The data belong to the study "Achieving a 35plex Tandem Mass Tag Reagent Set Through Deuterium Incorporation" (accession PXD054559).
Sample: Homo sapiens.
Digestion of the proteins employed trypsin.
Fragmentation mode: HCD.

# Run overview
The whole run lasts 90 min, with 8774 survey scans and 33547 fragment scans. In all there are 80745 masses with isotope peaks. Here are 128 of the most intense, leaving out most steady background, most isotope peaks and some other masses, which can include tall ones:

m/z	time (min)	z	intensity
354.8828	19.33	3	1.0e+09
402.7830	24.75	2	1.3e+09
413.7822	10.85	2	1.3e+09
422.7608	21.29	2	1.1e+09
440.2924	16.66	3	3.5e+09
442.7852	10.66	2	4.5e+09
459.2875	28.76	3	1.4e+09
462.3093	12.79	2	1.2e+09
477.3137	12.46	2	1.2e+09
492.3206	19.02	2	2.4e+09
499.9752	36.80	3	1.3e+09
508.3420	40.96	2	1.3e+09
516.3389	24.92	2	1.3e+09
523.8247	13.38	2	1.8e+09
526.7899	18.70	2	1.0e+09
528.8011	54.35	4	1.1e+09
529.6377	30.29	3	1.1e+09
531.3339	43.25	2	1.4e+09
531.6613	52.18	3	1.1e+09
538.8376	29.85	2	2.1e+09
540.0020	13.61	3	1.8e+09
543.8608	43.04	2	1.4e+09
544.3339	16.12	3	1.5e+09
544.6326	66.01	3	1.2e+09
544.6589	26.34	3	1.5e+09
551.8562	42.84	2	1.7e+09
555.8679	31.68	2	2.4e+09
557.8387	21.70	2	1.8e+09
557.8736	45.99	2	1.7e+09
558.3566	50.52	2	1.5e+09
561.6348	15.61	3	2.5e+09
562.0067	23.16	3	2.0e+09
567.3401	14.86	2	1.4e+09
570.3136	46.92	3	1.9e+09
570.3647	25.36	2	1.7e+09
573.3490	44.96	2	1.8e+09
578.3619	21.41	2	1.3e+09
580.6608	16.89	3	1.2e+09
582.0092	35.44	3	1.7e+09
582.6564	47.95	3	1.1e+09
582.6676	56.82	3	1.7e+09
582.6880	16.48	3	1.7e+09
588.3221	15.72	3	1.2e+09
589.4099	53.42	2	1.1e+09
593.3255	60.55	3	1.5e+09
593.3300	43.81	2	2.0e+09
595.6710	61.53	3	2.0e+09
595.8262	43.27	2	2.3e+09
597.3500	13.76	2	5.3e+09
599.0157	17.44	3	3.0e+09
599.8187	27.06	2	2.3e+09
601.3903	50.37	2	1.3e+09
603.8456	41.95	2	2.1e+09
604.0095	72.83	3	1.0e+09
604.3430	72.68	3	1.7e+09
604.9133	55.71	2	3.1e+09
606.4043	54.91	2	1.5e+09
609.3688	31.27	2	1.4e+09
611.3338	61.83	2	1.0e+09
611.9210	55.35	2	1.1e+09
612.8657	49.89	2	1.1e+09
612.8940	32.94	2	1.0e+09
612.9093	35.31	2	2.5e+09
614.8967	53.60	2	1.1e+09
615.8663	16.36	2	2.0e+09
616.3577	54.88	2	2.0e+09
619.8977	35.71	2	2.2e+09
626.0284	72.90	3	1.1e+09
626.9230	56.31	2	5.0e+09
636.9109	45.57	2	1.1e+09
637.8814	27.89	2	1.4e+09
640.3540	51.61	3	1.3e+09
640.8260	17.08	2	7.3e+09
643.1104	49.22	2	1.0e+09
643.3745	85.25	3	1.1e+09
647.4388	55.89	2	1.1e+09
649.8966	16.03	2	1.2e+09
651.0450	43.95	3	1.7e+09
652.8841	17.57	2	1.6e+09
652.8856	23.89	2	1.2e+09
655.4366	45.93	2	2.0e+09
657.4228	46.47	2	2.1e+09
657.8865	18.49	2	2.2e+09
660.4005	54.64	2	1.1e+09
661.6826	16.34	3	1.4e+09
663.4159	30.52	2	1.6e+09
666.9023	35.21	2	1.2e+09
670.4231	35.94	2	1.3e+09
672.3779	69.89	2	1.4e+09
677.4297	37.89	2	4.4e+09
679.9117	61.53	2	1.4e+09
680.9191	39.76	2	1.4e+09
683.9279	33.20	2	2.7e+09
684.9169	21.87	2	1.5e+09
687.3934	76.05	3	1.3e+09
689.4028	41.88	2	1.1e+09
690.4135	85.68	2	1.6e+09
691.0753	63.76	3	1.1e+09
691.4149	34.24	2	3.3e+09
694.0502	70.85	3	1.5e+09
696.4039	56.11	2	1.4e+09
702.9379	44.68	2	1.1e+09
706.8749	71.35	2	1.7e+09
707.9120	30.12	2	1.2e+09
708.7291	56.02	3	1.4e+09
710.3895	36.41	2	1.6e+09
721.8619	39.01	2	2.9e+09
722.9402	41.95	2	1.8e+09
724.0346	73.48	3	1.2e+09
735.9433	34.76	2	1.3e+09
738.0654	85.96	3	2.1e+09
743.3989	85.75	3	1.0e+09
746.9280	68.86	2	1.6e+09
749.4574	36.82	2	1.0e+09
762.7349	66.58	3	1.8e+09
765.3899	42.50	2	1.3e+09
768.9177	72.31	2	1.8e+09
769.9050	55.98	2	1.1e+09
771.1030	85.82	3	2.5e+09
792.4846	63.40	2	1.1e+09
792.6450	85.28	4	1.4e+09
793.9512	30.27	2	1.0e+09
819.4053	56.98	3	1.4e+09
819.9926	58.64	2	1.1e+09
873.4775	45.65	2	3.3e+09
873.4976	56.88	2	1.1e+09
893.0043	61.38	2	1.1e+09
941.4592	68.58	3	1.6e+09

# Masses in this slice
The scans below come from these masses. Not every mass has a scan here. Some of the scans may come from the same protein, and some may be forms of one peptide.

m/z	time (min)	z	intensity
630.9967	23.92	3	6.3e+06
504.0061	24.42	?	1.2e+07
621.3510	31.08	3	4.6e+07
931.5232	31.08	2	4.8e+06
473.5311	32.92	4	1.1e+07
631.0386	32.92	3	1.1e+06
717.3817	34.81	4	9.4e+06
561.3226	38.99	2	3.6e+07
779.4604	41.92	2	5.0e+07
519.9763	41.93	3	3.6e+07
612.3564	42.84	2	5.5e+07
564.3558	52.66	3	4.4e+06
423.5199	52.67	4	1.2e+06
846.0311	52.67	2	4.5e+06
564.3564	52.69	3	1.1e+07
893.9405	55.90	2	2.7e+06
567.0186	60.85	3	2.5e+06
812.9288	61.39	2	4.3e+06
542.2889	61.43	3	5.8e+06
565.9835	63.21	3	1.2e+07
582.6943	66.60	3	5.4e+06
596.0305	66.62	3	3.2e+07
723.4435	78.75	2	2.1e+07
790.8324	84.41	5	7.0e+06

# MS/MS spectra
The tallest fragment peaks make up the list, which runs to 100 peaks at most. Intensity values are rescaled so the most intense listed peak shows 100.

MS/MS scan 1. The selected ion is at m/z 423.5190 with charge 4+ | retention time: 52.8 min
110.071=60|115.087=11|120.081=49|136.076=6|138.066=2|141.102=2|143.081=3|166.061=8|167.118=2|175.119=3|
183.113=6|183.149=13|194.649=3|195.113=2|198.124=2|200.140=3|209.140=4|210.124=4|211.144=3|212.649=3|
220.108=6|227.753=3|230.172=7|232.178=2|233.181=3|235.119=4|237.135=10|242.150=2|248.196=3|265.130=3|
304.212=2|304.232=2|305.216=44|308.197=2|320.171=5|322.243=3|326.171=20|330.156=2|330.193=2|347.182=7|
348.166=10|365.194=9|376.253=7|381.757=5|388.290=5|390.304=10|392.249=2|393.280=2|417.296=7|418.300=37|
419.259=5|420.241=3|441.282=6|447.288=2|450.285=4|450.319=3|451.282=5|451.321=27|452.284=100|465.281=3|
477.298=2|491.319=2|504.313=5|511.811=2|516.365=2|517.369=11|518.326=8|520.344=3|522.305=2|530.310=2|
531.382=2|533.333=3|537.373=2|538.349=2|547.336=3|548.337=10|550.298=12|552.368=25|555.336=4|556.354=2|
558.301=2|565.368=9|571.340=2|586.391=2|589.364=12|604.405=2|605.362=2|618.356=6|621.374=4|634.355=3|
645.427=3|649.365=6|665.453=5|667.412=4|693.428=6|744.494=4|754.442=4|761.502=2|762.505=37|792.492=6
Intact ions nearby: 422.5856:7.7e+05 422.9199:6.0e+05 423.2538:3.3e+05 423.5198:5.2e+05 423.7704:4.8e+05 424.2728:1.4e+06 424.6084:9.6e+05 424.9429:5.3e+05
ID: (+304.21)-FIQVHPITK(+304.21) - confident
Fragment annotation:
- 451.32: y1
- 552.37: y2
- 665.45: y3
- 762.51: y4
- 381.76: y4++
- 450.29: y5++
- 452.28: b1
- 565.37: b2
- 693.43: b3
- 792.49: b4
- 465.28: b5++
- 744.49: y4-H2O
- 441.28: y5-H2O++
- 555.34: y7-NH3++
- 537.37: a2
- 419.26: prec-NH3++++
- 183.15: int(PI-CO)
- 209.14: int(VH-CO)
- 211.14: int(PI)
- 235.12: int(HP)
- 237.14: int(VH)
- 242.15: int(IQ)
- 365.19: int(QVH)
- 110.07: imm H
- 120.08: imm F
- 305.22: intact tag

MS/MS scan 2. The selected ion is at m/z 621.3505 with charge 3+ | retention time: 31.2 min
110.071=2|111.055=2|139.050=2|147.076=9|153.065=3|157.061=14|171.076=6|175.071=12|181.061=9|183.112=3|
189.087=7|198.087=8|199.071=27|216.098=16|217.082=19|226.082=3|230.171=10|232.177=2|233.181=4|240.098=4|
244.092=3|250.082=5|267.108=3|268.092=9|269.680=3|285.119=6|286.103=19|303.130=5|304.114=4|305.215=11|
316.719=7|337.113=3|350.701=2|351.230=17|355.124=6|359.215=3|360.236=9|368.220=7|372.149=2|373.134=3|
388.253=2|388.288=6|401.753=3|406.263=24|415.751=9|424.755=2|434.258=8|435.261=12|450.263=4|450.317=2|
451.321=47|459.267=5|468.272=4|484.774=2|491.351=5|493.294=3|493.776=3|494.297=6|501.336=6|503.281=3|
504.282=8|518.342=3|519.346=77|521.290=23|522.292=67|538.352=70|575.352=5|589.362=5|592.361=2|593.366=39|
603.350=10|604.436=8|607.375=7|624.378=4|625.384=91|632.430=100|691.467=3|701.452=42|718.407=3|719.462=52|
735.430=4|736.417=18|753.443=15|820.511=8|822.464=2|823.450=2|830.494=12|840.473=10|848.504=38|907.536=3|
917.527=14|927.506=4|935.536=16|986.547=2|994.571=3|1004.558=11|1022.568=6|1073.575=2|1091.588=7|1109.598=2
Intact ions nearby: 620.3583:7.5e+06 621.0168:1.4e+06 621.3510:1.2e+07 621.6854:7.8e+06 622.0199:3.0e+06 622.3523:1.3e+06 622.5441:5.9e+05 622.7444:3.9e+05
ID: (+304.21)-TLLSESSSQSSK(+304.21) - confident
Fragment annotation:
- 451.32: y1
- 538.35: y2
- 269.68: y2++
- 625.38: y3
- 753.44: y4
- 840.47: y5
- 927.51: y6
- 406.26: b1
- 519.35: b2
- 632.43: b3
- 719.46: b4
- 848.50: b5
- 935.54: b6
- 1022.57: b7
- 1109.60: b8
- 607.38: y3-H2O
- 735.43: y4-H2O
- 736.42: y4-NH3
- 368.22: y4-H2O++
- 822.46: y5-H2O
- 823.45: y5-NH3
- 501.34: b2-H2O
- 701.45: b4-H2O
- 830.49: b5-H2O
- 917.53: b6-H2O
- 1004.56: b7-H2O
- 1091.59: b8-H2O
- 491.35: a2
- 604.44: a3
- 691.47: a4
- 820.51: a5
- 907.54: a6
- 994.57: a7
- 147.08: int(SS-CO)
- 157.06: int(SS-H2O)
- 175.07: int(SS)
- 189.09: int(SE-CO)
- 198.09: int(SQ-H2O)
- 199.07: int(SE-H2O)
- 216.10: int(SQ)
- 217.08: int(SE)
- 285.12: int(SSQ-H2O)
- 286.10: int(SES-H2O)
- 303.13: int(SSQ)
- 304.11: int(SES)
- 305.22: intact tag

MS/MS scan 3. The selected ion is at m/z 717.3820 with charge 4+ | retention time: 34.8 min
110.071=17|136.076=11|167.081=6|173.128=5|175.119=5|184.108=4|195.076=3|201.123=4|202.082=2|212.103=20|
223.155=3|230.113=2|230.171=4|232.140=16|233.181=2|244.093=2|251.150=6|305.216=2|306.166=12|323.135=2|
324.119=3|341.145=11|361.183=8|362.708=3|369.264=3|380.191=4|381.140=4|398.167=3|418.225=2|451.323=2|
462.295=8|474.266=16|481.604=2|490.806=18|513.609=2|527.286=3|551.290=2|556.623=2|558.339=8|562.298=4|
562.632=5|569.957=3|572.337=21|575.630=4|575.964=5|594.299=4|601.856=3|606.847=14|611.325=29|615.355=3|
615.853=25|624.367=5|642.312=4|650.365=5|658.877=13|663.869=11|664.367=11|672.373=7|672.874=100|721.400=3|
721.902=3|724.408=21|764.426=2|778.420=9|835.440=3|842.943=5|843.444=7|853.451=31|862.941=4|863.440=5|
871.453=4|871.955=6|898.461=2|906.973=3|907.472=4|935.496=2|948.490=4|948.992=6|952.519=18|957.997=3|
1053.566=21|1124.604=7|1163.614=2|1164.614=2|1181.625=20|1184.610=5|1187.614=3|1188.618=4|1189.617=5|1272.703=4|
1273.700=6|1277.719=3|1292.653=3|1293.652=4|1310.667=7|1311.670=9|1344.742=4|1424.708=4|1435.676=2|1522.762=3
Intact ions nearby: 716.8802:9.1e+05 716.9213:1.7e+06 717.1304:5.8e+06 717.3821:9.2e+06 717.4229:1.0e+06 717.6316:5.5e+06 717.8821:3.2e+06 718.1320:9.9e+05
ID: (+304.21)-K(+304.21)GEGYSNPNEGATVEIHLEGR with an M+1 precursor - confident
Fragment annotation:
- 175.12: y1
- 232.14: y2
- 361.18: y3
- 474.27: y4
- 611.33: y5
- 306.17: y5++
- 724.41: y6
- 362.71: y6++
- 853.45: y7
- 952.52: y8
- 1053.57: y9
- 527.29: y9++
- 1124.60: y10
- 1181.63: y11
- 1310.67: y12
- 1424.71: y13
- 369.26: b1++
- 462.30: b3++
- 490.81: b4++
- 572.34: b5++
- 615.85: b6++
- 1344.74: b7
- 672.87: b7++
- 721.40: b8++
- 778.42: b9++
- 842.94: b10++
- 871.45: b11++
- 906.97: b12++
- 594.30: y5-NH3
- 835.44: y7-H2O
- 418.23: y7-H2O++
- 935.50: y8-NH3
- 1163.61: y11-H2O
- 1292.65: y12-H2O
- 1293.65: y12-NH3
- 606.85: b6-H2O++
- 663.87: b7-H2O++
- 862.94: b11-NH3++
- 898.46: b12-NH3++
- 948.49: b13-H2O++
- 1187.61: b17-H2O++
- 173.13: int(TV-CO)
- 184.11: int(NP-CO)
- 201.12: int(TV)
- 202.08: int(SN)
- 212.10: int(NP)
- 223.16: int(IH-CO)
- 230.11: int(GAT)
- 244.09: int(NE)
- 251.15: int(IH)
- 323.14: int(PNE-H2O)
- 341.15: int(PNE)
- 380.19: int(EIH)
- 398.17: int(PNEG)
- 110.07: imm H
- 136.08: imm Y
- 305.22: intact tag
- 664.37: b7-H2O++ M+1
- 721.90: b8++ M+1
- 843.44: b10++ M+1
- 863.44: b11-NH3++ M+1
- 871.96: b11++ M+1
- 907.47: b12++ M+1
- 948.99: b13-H2O++ M+1
- 1164.61: y11-H2O M+1
- 1311.67: y12 M+1

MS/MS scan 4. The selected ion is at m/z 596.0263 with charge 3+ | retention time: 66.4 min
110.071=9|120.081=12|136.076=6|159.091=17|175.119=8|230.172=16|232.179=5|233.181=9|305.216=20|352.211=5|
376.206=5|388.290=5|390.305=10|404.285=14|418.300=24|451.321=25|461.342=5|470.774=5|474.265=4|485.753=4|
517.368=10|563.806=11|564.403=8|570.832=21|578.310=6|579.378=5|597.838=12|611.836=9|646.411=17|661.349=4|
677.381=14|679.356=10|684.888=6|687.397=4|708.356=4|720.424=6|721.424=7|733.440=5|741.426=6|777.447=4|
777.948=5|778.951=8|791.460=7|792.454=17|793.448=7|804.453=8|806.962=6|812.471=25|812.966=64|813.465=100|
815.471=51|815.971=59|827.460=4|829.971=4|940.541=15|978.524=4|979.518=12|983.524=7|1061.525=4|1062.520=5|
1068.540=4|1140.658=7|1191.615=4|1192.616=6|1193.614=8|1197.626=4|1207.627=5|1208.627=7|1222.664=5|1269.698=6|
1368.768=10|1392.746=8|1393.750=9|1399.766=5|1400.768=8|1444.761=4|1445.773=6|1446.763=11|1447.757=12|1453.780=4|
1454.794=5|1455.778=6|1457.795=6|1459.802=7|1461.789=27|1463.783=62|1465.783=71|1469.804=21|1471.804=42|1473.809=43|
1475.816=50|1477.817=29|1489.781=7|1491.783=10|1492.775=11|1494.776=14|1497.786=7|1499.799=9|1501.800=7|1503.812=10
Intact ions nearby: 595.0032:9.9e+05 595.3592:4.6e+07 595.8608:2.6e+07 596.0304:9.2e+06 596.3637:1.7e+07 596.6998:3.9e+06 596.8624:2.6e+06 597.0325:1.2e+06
ID: (+304.21)-LVESLPQEIK(+304.21) + a sodium ion in place of a proton (+21.982 Da) (site open) - possible
Fragment annotation:
- 451.32: y1
- 564.40: y2
- 940.54: y5
- 470.77: y5++
- 1140.66: y7
- 570.83: y7++
- 1269.70: y8
- 1368.77: y9
- 684.89: y9++
- 418.30: b1
- 517.37: b2
- 646.41: b3
- 733.44: b4
- 1222.66: b8
- 390.31: a1
- 305.22: intact tag

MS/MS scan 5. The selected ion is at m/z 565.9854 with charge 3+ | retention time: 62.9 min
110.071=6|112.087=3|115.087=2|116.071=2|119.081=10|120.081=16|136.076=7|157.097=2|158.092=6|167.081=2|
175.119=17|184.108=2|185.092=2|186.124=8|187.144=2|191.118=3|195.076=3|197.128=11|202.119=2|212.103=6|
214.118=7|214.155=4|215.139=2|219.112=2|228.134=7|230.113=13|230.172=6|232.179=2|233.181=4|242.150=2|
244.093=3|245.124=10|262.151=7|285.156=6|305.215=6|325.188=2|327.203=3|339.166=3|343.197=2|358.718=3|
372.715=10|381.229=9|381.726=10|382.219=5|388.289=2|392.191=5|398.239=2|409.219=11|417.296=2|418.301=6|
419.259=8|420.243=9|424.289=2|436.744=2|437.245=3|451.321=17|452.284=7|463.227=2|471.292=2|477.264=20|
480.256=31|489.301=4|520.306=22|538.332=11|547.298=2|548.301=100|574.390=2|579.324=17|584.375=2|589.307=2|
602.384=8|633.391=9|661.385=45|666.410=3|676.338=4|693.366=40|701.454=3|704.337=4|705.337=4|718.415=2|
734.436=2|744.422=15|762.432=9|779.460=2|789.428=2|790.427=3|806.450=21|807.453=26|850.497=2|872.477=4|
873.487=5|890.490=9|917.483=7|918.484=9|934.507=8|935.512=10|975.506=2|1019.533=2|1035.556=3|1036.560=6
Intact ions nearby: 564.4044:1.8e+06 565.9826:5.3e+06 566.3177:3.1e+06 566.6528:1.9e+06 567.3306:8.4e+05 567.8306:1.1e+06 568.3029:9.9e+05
ID: (+304.21)-DGALTQLNVAFSR - confident
Fragment annotation:
- 175.12: y1
- 262.15: y2
- 409.22: y3
- 480.26: y4
- 579.32: y5
- 693.37: y6
- 806.45: y7
- 934.51: y8
- 1035.56: y9
- 420.24: b1
- 477.26: b2
- 548.30: b3
- 661.39: b4
- 762.43: b5
- 890.49: b6
- 158.09: y1-NH3
- 245.12: y2-NH3
- 392.19: y3-NH3
- 463.23: y4-NH3
- 676.34: y6-NH3
- 789.43: y7-NH3
- 917.48: y8-NH3
- 744.42: b5-H2O
- 872.48: b6-H2O
- 520.31: a3
- 633.39: a4
- 734.44: a5
- 186.12: int(NV-CO)
- 187.14: int(LT-CO)
- 191.12: int(AF-CO)
- 197.13: int(LT-H2O)
- 202.12: int(TQ-CO)
- 212.10: int(TQ-H2O)
- 214.12: int(NV)
- 214.16: int(QL-CO)
- 215.14: int(LT)
- 219.11: int(AF)
- 228.13: int(LN)
- 230.11: int(TQ)
- 242.15: int(QL)
- 285.16: int(NVA)
- 325.19: int(LTQ-H2O)
- 327.20: int(LNV)
- 343.20: int(LTQ)
- 398.24: int(LNVA)
- 112.09: imm R-NH3
- 120.08: imm F
- 305.22: intact tag

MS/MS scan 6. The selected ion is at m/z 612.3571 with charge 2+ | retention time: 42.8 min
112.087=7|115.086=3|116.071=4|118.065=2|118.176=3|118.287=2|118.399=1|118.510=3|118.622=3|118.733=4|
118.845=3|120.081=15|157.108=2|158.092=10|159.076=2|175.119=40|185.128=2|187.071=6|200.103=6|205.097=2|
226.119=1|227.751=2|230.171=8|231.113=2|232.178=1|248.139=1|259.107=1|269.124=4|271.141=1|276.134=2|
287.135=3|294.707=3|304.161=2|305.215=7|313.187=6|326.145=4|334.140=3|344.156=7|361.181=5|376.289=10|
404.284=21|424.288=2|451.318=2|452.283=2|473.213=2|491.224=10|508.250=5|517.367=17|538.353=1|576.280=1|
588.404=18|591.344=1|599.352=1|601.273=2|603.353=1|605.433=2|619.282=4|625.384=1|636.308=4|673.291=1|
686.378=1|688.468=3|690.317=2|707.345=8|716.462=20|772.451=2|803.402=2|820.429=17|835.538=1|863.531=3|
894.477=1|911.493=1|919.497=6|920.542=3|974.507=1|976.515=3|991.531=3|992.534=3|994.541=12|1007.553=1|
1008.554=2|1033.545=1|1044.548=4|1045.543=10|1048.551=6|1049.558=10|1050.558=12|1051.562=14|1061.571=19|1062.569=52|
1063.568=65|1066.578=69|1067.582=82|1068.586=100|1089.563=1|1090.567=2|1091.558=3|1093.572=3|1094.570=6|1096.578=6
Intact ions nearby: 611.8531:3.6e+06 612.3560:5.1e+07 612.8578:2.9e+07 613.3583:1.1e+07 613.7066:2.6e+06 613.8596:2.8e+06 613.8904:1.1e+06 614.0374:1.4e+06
ID: (+304.21)-VLAQFGER - confident
Fragment annotation:
- 175.12: y1
- 304.16: y2
- 361.18: y3
- 508.25: y4
- 636.31: y5
- 707.35: y6
- 820.43: y7
- 404.28: b1
- 517.37: b2
- 588.40: b3
- 716.46: b4
- 863.53: b5
- 920.54: b6
- 157.11: y1-H2O
- 158.09: y1-NH3
- 287.14: y2-NH3
- 344.16: y3-NH3
- 491.22: y4-NH3
- 619.28: y5-NH3
- 690.32: y6-NH3
- 803.40: y7-NH3
- 376.29: a1
- 688.47: a4
- 835.54: a5
- 603.35: prec-H2O++
- 313.19: int(LAQ)
- 334.14: int(FGE)
- 112.09: imm R-NH3
- 120.08: imm F
- 305.22: intact tag

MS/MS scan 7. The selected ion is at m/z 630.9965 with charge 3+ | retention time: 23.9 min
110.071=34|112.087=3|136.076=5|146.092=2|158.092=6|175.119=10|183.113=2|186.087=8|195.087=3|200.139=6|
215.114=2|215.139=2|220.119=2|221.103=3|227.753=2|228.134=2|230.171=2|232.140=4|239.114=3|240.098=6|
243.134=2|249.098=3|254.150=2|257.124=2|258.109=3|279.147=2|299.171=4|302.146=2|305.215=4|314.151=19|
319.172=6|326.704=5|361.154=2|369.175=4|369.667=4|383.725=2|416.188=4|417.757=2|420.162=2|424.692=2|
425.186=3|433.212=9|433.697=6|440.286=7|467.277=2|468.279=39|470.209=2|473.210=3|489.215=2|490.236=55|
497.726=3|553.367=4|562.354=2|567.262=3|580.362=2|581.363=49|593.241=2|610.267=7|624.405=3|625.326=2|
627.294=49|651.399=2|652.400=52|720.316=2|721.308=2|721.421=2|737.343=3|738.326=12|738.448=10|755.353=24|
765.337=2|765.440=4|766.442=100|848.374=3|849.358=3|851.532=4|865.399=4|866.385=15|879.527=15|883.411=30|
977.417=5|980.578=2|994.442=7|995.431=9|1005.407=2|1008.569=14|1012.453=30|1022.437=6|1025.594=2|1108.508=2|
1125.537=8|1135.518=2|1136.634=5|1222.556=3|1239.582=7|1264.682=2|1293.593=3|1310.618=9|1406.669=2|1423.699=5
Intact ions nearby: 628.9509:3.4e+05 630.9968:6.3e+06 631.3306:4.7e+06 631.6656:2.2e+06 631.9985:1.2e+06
ID: (+304.21)-YLANIEQQHGNSGR - confident
Fragment annotation:
- 175.12: y1
- 232.14: y2
- 319.17: y3
- 433.21: y4
- 490.24: y5
- 627.29: y6
- 314.15: y6++
- 755.35: y7
- 883.41: y8
- 1012.45: y9
- 1125.54: y10
- 1239.58: y11
- 1310.62: y12
- 1423.70: y13
- 468.28: b1
- 581.36: b2
- 652.40: b3
- 766.44: b4
- 879.53: b5
- 1008.57: b6
- 1136.63: b7
- 1264.68: b8
- 158.09: y1-NH3
- 215.11: y2-NH3
- 302.15: y3-NH3
- 416.19: y4-NH3
- 473.21: y5-NH3
- 610.27: y6-NH3
- 737.34: y7-H2O
- 738.33: y7-NH3
- 369.18: y7-H2O++
- 369.67: y7-NH3++
- 865.40: y8-H2O
- 866.39: y8-NH3
- 433.70: y8-NH3++
- 994.44: y9-H2O
- 995.43: y9-NH3
- 497.73: y9-H2O++
- 1108.51: y10-NH3
- 1222.56: y11-NH3
- 1293.59: y12-NH3
- 1406.67: y13-NH3
- 440.29: a1
- 553.37: a2
- 624.41: a3
- 738.45: a4
- 851.53: a5
- 980.58: a6
- 625.33: prec-NH3+++
- 186.09: int(AN)
- 195.09: int(HG)
- 200.14: int(NI-CO)
- 215.14: int(IE-CO)
- 228.13: int(NI)
- 240.10: int(EQ-H2O)
- 243.13: int(IE)
- 257.12: int(QQ)
- 258.11: int(EQ)
- 299.17: int(LAN)
- 110.07: imm H
- 112.09: imm R-NH3
- 136.08: imm Y
- 305.22: intact tag

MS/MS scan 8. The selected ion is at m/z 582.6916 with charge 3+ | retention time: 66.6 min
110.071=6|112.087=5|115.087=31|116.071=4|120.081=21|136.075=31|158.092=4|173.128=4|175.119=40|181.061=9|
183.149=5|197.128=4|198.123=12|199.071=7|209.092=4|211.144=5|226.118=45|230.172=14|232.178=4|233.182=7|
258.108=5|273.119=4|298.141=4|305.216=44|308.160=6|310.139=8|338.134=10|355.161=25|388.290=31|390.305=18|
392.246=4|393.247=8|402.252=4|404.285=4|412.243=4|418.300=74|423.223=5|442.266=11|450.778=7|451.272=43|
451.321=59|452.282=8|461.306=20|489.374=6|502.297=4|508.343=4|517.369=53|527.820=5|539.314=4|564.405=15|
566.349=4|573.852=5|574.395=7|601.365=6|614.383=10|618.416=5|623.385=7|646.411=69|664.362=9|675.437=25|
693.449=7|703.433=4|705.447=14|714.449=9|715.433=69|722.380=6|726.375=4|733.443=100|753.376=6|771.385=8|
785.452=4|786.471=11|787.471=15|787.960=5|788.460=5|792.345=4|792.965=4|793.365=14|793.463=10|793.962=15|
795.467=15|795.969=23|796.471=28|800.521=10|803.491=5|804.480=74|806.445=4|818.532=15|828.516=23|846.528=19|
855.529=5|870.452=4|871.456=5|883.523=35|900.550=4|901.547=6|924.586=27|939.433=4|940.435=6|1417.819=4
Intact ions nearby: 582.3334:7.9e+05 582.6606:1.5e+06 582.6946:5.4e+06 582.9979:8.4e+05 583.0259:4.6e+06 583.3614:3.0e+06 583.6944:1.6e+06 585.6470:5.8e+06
ID: (+304.21)-LVESLPQE(-18.01)IK(+304.21) - likely
Fragment annotation:
- 451.32: y1
- 564.41: y2
- 675.44: y3
- 803.49: y4
- 402.25: y4++
- 900.55: y5
- 450.78: y5++
- 418.30: b1
- 517.37: b2
- 646.41: b3
- 733.44: b4
- 846.53: b5
- 786.47: y4-NH3
- 393.25: y4-H2O++
- 883.52: y5-NH3
- 442.27: y5-NH3++
- 715.43: b4-H2O
- 828.52: b5-H2O
- 390.31: a1
- 489.37: a2
- 618.42: a3
- 705.45: a4
- 818.53: a5
- 183.15: int(LP-CO)
- 198.12: int(PQ-CO)
- 211.14: int(LP)
- 226.12: int(PQ)
- 305.22: intact tag

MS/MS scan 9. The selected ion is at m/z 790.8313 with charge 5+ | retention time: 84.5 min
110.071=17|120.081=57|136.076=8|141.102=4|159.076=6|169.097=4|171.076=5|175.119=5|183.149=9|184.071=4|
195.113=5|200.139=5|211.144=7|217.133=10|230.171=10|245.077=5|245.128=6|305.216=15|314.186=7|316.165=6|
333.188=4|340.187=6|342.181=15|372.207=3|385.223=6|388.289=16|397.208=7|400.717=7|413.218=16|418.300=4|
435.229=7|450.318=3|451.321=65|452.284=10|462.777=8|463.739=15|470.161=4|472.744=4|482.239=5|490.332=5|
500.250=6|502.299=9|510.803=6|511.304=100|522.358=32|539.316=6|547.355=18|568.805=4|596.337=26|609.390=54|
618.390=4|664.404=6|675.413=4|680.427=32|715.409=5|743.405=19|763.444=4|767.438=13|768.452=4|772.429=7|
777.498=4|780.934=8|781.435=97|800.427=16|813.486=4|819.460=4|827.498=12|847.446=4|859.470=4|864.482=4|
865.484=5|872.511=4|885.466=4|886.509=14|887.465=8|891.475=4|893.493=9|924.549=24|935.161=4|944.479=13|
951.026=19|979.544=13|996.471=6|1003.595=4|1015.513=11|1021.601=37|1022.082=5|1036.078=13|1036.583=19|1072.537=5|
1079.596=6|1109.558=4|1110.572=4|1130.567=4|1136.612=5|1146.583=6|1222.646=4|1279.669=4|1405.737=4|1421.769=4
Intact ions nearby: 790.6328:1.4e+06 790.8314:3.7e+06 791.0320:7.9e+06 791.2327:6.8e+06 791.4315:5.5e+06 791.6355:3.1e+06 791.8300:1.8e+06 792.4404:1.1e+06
ID: (+304.21)-FSGFGSGAGGK(+304.21)PLEGLSNGNNITSAPPFASAK(+304.21) - confident
Fragment annotation:
- 451.32: y1
- 522.36: y2
- 609.39: y3
- 680.43: y4
- 827.50: y5
- 924.55: y6
- 462.78: y6++
- 1021.60: y7
- 511.30: y7++
- 452.28: b1
- 539.32: b2
- 596.34: b3
- 743.41: b4
- 800.43: b5
- 887.47: b6
- 944.48: b7
- 1015.51: b8
- 1072.54: b9
- 781.44: b11++
- 886.51: b13++
- 951.03: b14++
- 979.54: b15++
- 1036.08: b16++
- 1079.60: b17++
- 1136.61: b18++
- 1003.60: y7-H2O
- 502.30: y7-H2O++
- 772.43: b11-H2O++
- 715.41: a4
- 859.47: a6
- 141.10: int(AP-CO)
- 159.08: int(SA)
- 169.10: int(AP)
- 183.15: int(PL-CO)
- 195.11: int(PP)
- 211.14: int(PL)
- 217.13: int(PF-CO)
- 245.13: int(PF)
- 316.17: int(PFA)
- 340.19: int(PLE)
- 342.18: int(PPF)
- 397.21: int(PLEG)
- 413.22: int(APPF)
- 490.33: int(GK(+304.21))
- 500.25: int(PPFAS)
- 547.36: int(GGK(+304.21))
- 618.39: int(AGGK(+304.21))
- 120.08: imm F
- 305.22: intact tag
- 1036.58: b16++ M+1

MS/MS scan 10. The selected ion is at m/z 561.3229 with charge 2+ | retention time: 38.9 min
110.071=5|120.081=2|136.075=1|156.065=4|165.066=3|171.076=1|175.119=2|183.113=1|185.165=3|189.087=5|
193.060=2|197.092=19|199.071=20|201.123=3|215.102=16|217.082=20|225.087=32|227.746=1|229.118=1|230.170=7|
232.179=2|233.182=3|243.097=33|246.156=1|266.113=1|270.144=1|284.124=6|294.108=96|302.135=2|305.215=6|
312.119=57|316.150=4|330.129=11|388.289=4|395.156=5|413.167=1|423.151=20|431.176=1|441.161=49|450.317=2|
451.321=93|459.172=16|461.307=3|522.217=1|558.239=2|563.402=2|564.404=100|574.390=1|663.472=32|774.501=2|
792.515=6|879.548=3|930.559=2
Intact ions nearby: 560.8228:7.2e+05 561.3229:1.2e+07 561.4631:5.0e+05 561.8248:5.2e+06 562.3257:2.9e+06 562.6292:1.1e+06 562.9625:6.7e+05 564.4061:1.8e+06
ID: (+42.01)-AESEVLK(+304.21) - possible or (+42.01)-ASEEVLK(+304.21) - unlikely
Fragment annotation for the leading candidate:
- 451.32: y1
- 564.40: y2
- 663.47: y3
- 792.52: y4
- 879.55: y5
- 243.10: b2
- 330.13: b3
- 459.17: b4
- 558.24: b5
- 774.50: y4-H2O
- 225.09: b2-H2O
- 312.12: b3-H2O
- 441.16: b4-H2O
- 215.10: a2
- 302.14: a3
- 431.18: a4
- 189.09: int(ES-CO)
- 199.07: int(ES-H2O)
- 201.12: int(EV-CO)
- 217.08: int(ES)
- 229.12: int(EV)
- 316.15: int(SEV)
- 305.22: intact tag

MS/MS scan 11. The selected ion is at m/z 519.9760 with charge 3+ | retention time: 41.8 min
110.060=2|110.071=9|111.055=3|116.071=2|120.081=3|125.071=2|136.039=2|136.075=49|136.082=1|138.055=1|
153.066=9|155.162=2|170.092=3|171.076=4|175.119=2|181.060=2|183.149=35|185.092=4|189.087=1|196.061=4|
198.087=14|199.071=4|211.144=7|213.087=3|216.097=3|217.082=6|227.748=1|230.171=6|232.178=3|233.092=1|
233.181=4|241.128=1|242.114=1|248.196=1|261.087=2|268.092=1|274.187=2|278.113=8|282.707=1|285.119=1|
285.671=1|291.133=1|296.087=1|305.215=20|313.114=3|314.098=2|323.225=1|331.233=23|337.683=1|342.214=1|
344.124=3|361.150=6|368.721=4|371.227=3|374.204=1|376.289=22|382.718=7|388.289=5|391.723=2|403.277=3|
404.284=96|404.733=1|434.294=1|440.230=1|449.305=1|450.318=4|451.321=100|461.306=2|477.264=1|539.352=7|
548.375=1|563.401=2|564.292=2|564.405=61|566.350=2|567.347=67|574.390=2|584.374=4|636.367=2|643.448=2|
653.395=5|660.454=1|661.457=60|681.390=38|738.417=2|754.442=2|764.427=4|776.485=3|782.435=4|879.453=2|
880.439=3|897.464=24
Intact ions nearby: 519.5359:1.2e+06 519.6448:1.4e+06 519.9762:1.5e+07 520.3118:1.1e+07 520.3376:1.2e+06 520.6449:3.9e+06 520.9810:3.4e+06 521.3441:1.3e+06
ID: (+304.21)-VYNTDPLK(+304.21) - confident
Fragment annotation:
- 451.32: y1
- 564.41: y2
- 282.71: y2++
- 661.46: y3
- 331.23: y3++
- 776.49: y4
- 404.28: b1
- 567.35: b2
- 681.39: b3
- 782.44: b4
- 897.46: b5
- 434.29: y1-NH3
- 643.45: y3-H2O
- 764.43: b4-H2O
- 879.45: b5-H2O
- 880.44: b5-NH3
- 376.29: a1
- 539.35: a2
- 653.40: a3
- 754.44: a4
- 183.15: int(PL-CO)
- 185.09: int(DP-CO)
- 189.09: int(TD-CO)
- 198.09: int(NT-H2O)
- 199.07: int(TD-H2O)
- 211.14: int(PL)
- 213.09: int(DP)
- 216.10: int(NT)
- 217.08: int(TD)
- 278.11: int(YN)
- 136.08: imm Y
- 305.22: intact tag

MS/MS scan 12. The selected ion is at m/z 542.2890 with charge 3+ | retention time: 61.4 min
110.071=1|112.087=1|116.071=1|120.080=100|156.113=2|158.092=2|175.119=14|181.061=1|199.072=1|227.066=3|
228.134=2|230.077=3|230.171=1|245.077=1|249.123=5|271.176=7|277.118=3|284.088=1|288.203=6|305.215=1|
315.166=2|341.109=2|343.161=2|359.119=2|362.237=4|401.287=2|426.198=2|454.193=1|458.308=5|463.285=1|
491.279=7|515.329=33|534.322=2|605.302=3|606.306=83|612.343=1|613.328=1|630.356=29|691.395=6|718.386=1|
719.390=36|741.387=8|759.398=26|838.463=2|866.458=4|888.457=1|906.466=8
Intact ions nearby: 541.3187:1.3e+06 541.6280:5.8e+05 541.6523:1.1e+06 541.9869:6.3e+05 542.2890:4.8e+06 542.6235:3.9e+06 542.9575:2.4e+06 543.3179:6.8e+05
ID: (+304.21)-GEDLFEDGGIIR - confident
Fragment annotation:
- 175.12: y1
- 288.20: y2
- 401.29: y3
- 458.31: y4
- 515.33: y5
- 630.36: y6
- 759.40: y7
- 906.47: y8
- 362.24: b1
- 491.28: b2
- 606.31: b3
- 719.39: b4
- 866.46: b5
- 158.09: y1-NH3
- 271.18: y2-NH3
- 612.34: y6-H2O
- 613.33: y6-NH3
- 741.39: y7-H2O
- 888.46: y8-H2O
- 463.29: a2
- 691.40: a4
- 838.46: a5
- 227.07: int(ED-H2O)
- 228.13: int(GGI)
- 230.08: int(DGG)
- 245.08: int(ED)
- 249.12: int(FE-CO)
- 277.12: int(FE)
- 343.16: int(DGGI)
- 359.12: int(EDGG)
- 112.09: imm R-NH3
- 120.08: imm F
- 305.22: intact tag

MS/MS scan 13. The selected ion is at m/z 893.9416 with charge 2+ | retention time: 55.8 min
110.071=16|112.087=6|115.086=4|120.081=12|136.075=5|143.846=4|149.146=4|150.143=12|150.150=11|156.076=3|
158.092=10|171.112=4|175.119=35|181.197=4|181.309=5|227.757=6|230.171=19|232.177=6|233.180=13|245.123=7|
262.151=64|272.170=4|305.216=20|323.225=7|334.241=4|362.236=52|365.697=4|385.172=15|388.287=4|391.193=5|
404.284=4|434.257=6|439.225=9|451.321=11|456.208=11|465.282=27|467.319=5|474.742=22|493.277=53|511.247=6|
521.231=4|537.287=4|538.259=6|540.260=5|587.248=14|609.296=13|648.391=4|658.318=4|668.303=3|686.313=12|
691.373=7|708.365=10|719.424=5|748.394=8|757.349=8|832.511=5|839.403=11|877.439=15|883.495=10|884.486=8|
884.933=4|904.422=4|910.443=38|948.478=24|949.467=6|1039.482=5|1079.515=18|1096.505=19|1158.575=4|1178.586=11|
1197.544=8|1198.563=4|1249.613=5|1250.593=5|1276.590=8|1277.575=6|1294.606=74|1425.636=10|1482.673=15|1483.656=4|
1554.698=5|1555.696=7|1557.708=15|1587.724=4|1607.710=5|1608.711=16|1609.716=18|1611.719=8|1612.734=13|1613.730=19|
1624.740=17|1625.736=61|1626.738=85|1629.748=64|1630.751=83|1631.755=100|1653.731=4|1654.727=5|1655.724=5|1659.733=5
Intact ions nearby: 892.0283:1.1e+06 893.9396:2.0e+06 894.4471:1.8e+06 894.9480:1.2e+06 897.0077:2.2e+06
ID: (+304.21)-GMPTGEAMVAFESR - confident
Fragment annotation:
- 175.12: y1
- 262.15: y2
- 391.19: y3
- 538.26: y4
- 609.30: y5
- 708.37: y6
- 839.40: y7
- 910.44: y8
- 1039.48: y9
- 1096.51: y10
- 1197.54: y11
- 1294.61: y12
- 1425.64: y13
- 362.24: b1
- 493.28: b2
- 691.37: b4
- 748.39: b5
- 877.44: b6
- 948.48: b7
- 1079.52: b8
- 1178.59: b9
- 1249.61: b10
- 158.09: y1-NH3
- 245.12: y2-NH3
- 521.23: y4-NH3
- 511.25: y9-H2O++
- 1276.59: y12-H2O
- 1277.58: y12-NH3
- 334.24: a1
- 465.28: a2
- 884.93: prec-H2O++
- 385.17: int(PTGE)
- 456.21: int(PTGEA)
- 587.25: int(PTGEAM)
- 112.09: imm R-NH3
- 120.08: imm F
- 305.22: intact tag

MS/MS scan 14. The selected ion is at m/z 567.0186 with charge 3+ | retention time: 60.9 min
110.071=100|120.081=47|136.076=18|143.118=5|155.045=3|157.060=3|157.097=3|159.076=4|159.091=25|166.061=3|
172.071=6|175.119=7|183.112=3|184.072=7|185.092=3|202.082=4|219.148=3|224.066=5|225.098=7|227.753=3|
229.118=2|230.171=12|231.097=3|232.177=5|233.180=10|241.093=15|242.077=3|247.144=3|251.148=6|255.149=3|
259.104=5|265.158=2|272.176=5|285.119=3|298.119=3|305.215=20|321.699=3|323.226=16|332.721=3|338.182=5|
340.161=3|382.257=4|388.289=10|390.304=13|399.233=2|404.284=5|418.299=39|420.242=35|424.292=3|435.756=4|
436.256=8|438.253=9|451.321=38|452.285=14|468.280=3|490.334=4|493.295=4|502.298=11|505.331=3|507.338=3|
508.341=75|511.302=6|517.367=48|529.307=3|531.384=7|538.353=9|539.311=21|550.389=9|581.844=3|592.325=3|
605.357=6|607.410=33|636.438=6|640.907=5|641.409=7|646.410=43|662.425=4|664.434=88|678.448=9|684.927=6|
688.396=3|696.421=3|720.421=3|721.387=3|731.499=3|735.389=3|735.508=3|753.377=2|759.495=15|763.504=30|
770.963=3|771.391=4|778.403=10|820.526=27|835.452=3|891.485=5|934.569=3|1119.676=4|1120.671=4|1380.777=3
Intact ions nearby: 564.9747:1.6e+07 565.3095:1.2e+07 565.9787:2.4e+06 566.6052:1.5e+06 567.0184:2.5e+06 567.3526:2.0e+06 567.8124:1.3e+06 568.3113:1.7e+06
ID: (+304.21)-IVFVGNSAVGK(+304.21) - confident
Fragment annotation:
- 451.32: y1
- 508.34: y2
- 607.41: y3
- 678.45: y4
- 418.30: b1
- 517.37: b2
- 664.43: b3
- 763.50: b4
- 820.53: b5
- 934.57: b6
- 490.33: y2-H2O
- 390.30: a1
- 636.44: a3
- 735.51: a4
- 157.10: int(VG)
- 159.08: int(SA)
- 172.07: int(GN)
- 184.07: int(NS-H2O)
- 202.08: int(NS)
- 219.15: int(VF-CO)
- 241.09: int(GNS-H2O)
- 247.14: int(VF)
- 259.10: int(GNS)
- 120.08: imm F
- 305.22: intact tag

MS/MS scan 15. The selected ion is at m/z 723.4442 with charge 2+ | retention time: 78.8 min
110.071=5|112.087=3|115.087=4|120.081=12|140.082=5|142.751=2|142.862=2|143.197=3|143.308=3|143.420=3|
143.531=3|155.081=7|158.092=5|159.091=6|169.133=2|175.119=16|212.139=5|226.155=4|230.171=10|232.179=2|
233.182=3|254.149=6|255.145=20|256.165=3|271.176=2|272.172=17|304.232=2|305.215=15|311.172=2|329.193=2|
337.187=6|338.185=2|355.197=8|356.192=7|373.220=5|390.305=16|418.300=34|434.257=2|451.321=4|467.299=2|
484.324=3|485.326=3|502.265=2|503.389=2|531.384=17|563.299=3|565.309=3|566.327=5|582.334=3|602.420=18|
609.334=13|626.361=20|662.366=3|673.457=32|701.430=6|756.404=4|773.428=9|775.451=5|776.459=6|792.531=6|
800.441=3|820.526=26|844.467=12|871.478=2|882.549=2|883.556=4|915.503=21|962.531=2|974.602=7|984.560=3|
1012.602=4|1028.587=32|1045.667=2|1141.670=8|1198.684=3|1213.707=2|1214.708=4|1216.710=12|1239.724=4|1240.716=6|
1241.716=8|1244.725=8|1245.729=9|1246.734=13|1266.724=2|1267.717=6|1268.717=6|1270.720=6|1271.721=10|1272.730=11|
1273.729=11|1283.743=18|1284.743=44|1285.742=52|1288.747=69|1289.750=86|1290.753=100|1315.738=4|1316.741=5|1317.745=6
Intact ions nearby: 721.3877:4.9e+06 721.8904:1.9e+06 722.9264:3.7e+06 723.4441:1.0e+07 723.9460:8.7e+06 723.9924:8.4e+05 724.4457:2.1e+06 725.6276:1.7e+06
ID: (+304.21)-LLAAFPGVTPR - confident
Fragment annotation:
- 175.12: y1
- 272.17: y2
- 373.22: y3
- 626.36: y6
- 773.43: y7
- 844.47: y8
- 915.50: y9
- 1028.59: y10
- 418.30: b1
- 531.38: b2
- 602.42: b3
- 673.46: b4
- 820.53: b5
- 974.60: b7
- 158.09: y1-NH3
- 255.15: y2-NH3
- 356.19: y3-NH3
- 609.33: y6-NH3
- 756.40: y7-NH3
- 390.31: a1
- 503.39: a2
- 792.53: a5
- 254.15: int(PGV)
- 256.17: int(LAA)
- 355.20: int(PGVT)
- 112.09: imm R-NH3
- 120.08: imm F
- 305.22: intact tag

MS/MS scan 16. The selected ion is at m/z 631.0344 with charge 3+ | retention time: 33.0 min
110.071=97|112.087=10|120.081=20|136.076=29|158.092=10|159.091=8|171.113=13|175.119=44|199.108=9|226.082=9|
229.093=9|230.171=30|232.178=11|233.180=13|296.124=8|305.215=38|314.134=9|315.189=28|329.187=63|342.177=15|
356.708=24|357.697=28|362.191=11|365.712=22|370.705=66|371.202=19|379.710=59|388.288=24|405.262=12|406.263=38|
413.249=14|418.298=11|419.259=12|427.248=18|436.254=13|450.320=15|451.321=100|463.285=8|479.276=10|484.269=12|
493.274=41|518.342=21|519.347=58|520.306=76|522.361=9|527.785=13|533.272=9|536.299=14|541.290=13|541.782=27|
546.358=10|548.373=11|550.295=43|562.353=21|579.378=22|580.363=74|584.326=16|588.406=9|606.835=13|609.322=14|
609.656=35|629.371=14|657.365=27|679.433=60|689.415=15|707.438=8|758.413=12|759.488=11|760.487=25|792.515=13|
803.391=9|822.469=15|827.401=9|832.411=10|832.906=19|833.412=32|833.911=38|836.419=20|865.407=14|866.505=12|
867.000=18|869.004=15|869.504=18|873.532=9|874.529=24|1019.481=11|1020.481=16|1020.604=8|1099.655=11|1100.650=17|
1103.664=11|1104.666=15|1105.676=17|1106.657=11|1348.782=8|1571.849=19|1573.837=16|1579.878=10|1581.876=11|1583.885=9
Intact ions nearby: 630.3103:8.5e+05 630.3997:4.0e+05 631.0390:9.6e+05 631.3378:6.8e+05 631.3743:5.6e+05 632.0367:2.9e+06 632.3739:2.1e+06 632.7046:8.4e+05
ID: (+304.21)-TNHTLNNLVEK(+304.21) - confident
Fragment annotation:
- 451.32: y1
- 580.36: y2
- 679.43: y3
- 792.52: y4
- 1020.60: y6
- 406.26: b1
- 520.31: b2
- 657.37: b3
- 329.19: b3++
- 758.41: b4
- 379.71: b4++
- 436.25: b5++
- 493.27: b6++
- 550.30: b7++
- 606.84: b8++
- 562.35: y2-H2O
- 370.71: b4-H2O++
- 427.25: b5-H2O++
- 484.27: b6-H2O++
- 541.29: b7-H2O++
- 541.78: b7-NH3++
- 629.37: a3
- 229.09: int(NN)
- 342.18: int(LNN)
- 110.07: imm H
- 305.22: intact tag

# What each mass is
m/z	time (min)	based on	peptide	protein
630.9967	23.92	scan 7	(+304.21)-YLANIEQQHGNSGR	NUP50
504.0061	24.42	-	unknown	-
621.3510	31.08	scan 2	(+304.21)-TLLSESSSQSSK(+304.21)	USP24
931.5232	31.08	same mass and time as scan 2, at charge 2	(+304.21)-TLLSESSSQSSK(+304.21)	USP24
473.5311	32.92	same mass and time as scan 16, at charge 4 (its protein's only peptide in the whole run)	(+304.21)-TNHTLNNLVEK(+304.21)	TRIM35 (rests on one peptide)
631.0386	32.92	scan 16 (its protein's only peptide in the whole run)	(+304.21)-TNHTLNNLVEK(+304.21)	TRIM35 (rests on one peptide)
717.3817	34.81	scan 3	(+304.21)-K(+304.21)GEGYSNPNEGATVEIHLEGR with an M+1 precursor	FKBP5
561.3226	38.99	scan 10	(+42.01)-AESEVLK(+304.21) (uncertain)	-
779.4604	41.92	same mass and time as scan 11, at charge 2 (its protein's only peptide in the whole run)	(+304.21)-VYNTDPLK(+304.21)	WDR45B (rests on one peptide)
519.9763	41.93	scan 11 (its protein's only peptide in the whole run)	(+304.21)-VYNTDPLK(+304.21)	WDR45B (rests on one peptide)
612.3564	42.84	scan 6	(+304.21)-VLAQFGER	NISCH
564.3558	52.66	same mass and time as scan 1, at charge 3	(+304.21)-FIQVHPITK(+304.21)	RBM12
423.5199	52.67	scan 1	(+304.21)-FIQVHPITK(+304.21)	RBM12
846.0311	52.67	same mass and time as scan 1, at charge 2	(+304.21)-FIQVHPITK(+304.21)	RBM12
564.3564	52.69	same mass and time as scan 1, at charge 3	(+304.21)-FIQVHPITK(+304.21)	RBM12
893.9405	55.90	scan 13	(+304.21)-GMPTGEAMVAFESR	RBM12
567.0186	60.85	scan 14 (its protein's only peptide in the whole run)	(+304.21)-IVFVGNSAVGK(+304.21)	CRACR2A (rests on one peptide)
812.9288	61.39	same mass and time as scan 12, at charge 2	(+304.21)-GEDLFEDGGIIR	FKBP5
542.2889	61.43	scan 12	(+304.21)-GEDLFEDGGIIR	FKBP5
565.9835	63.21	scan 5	(+304.21)-DGALTQLNVAFSR	POR
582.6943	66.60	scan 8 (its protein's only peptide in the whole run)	(+304.21)-LVESLPQE(-18.01)IK(+304.21) (uncertain)	MRPL12, if the peptide is right (rests on one peptide)
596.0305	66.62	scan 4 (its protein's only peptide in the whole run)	(+304.21)-LVESLPQEIK(+304.21) with a sodium ion in place of a proton (+21.982 Da) (unlocalised) (only a guess)	MRPL12, if the peptide is right (rests on one peptide)
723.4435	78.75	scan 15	(+304.21)-LLAAFPGVTPR	NISCH
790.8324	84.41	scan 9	(+304.21)-FSGFGSGAGGK(+304.21)PLEGLSNGNNITSAPPFASAK(+304.21)	NUP50

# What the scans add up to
- Scans 1 and 13: 2 peptides of RNA-binding protein 12 (RBM12, Q9NTZ6). These scans cover residues 499-507 and 894-907 of its 932 residues.
- Scans 3 and 12: 2 peptides of Peptidyl-prolyl cis-trans isomerase FKBP5 (FKBP5, Q13451). These scans cover residues 139-150 and 155-175 of its 457 residues.
- Scans 6 and 15: 2 peptides of Nischarin (NISCH, Q9Y2I1). These scans cover residues 99-109 and 424-431 of its 1504 residues.
- Scans 7 and 9: 2 peptides of Nuclear pore complex protein Nup50 (NUP50, Q9UKX7). These scans cover residues 73-104 and 193-206 of its 468 residues.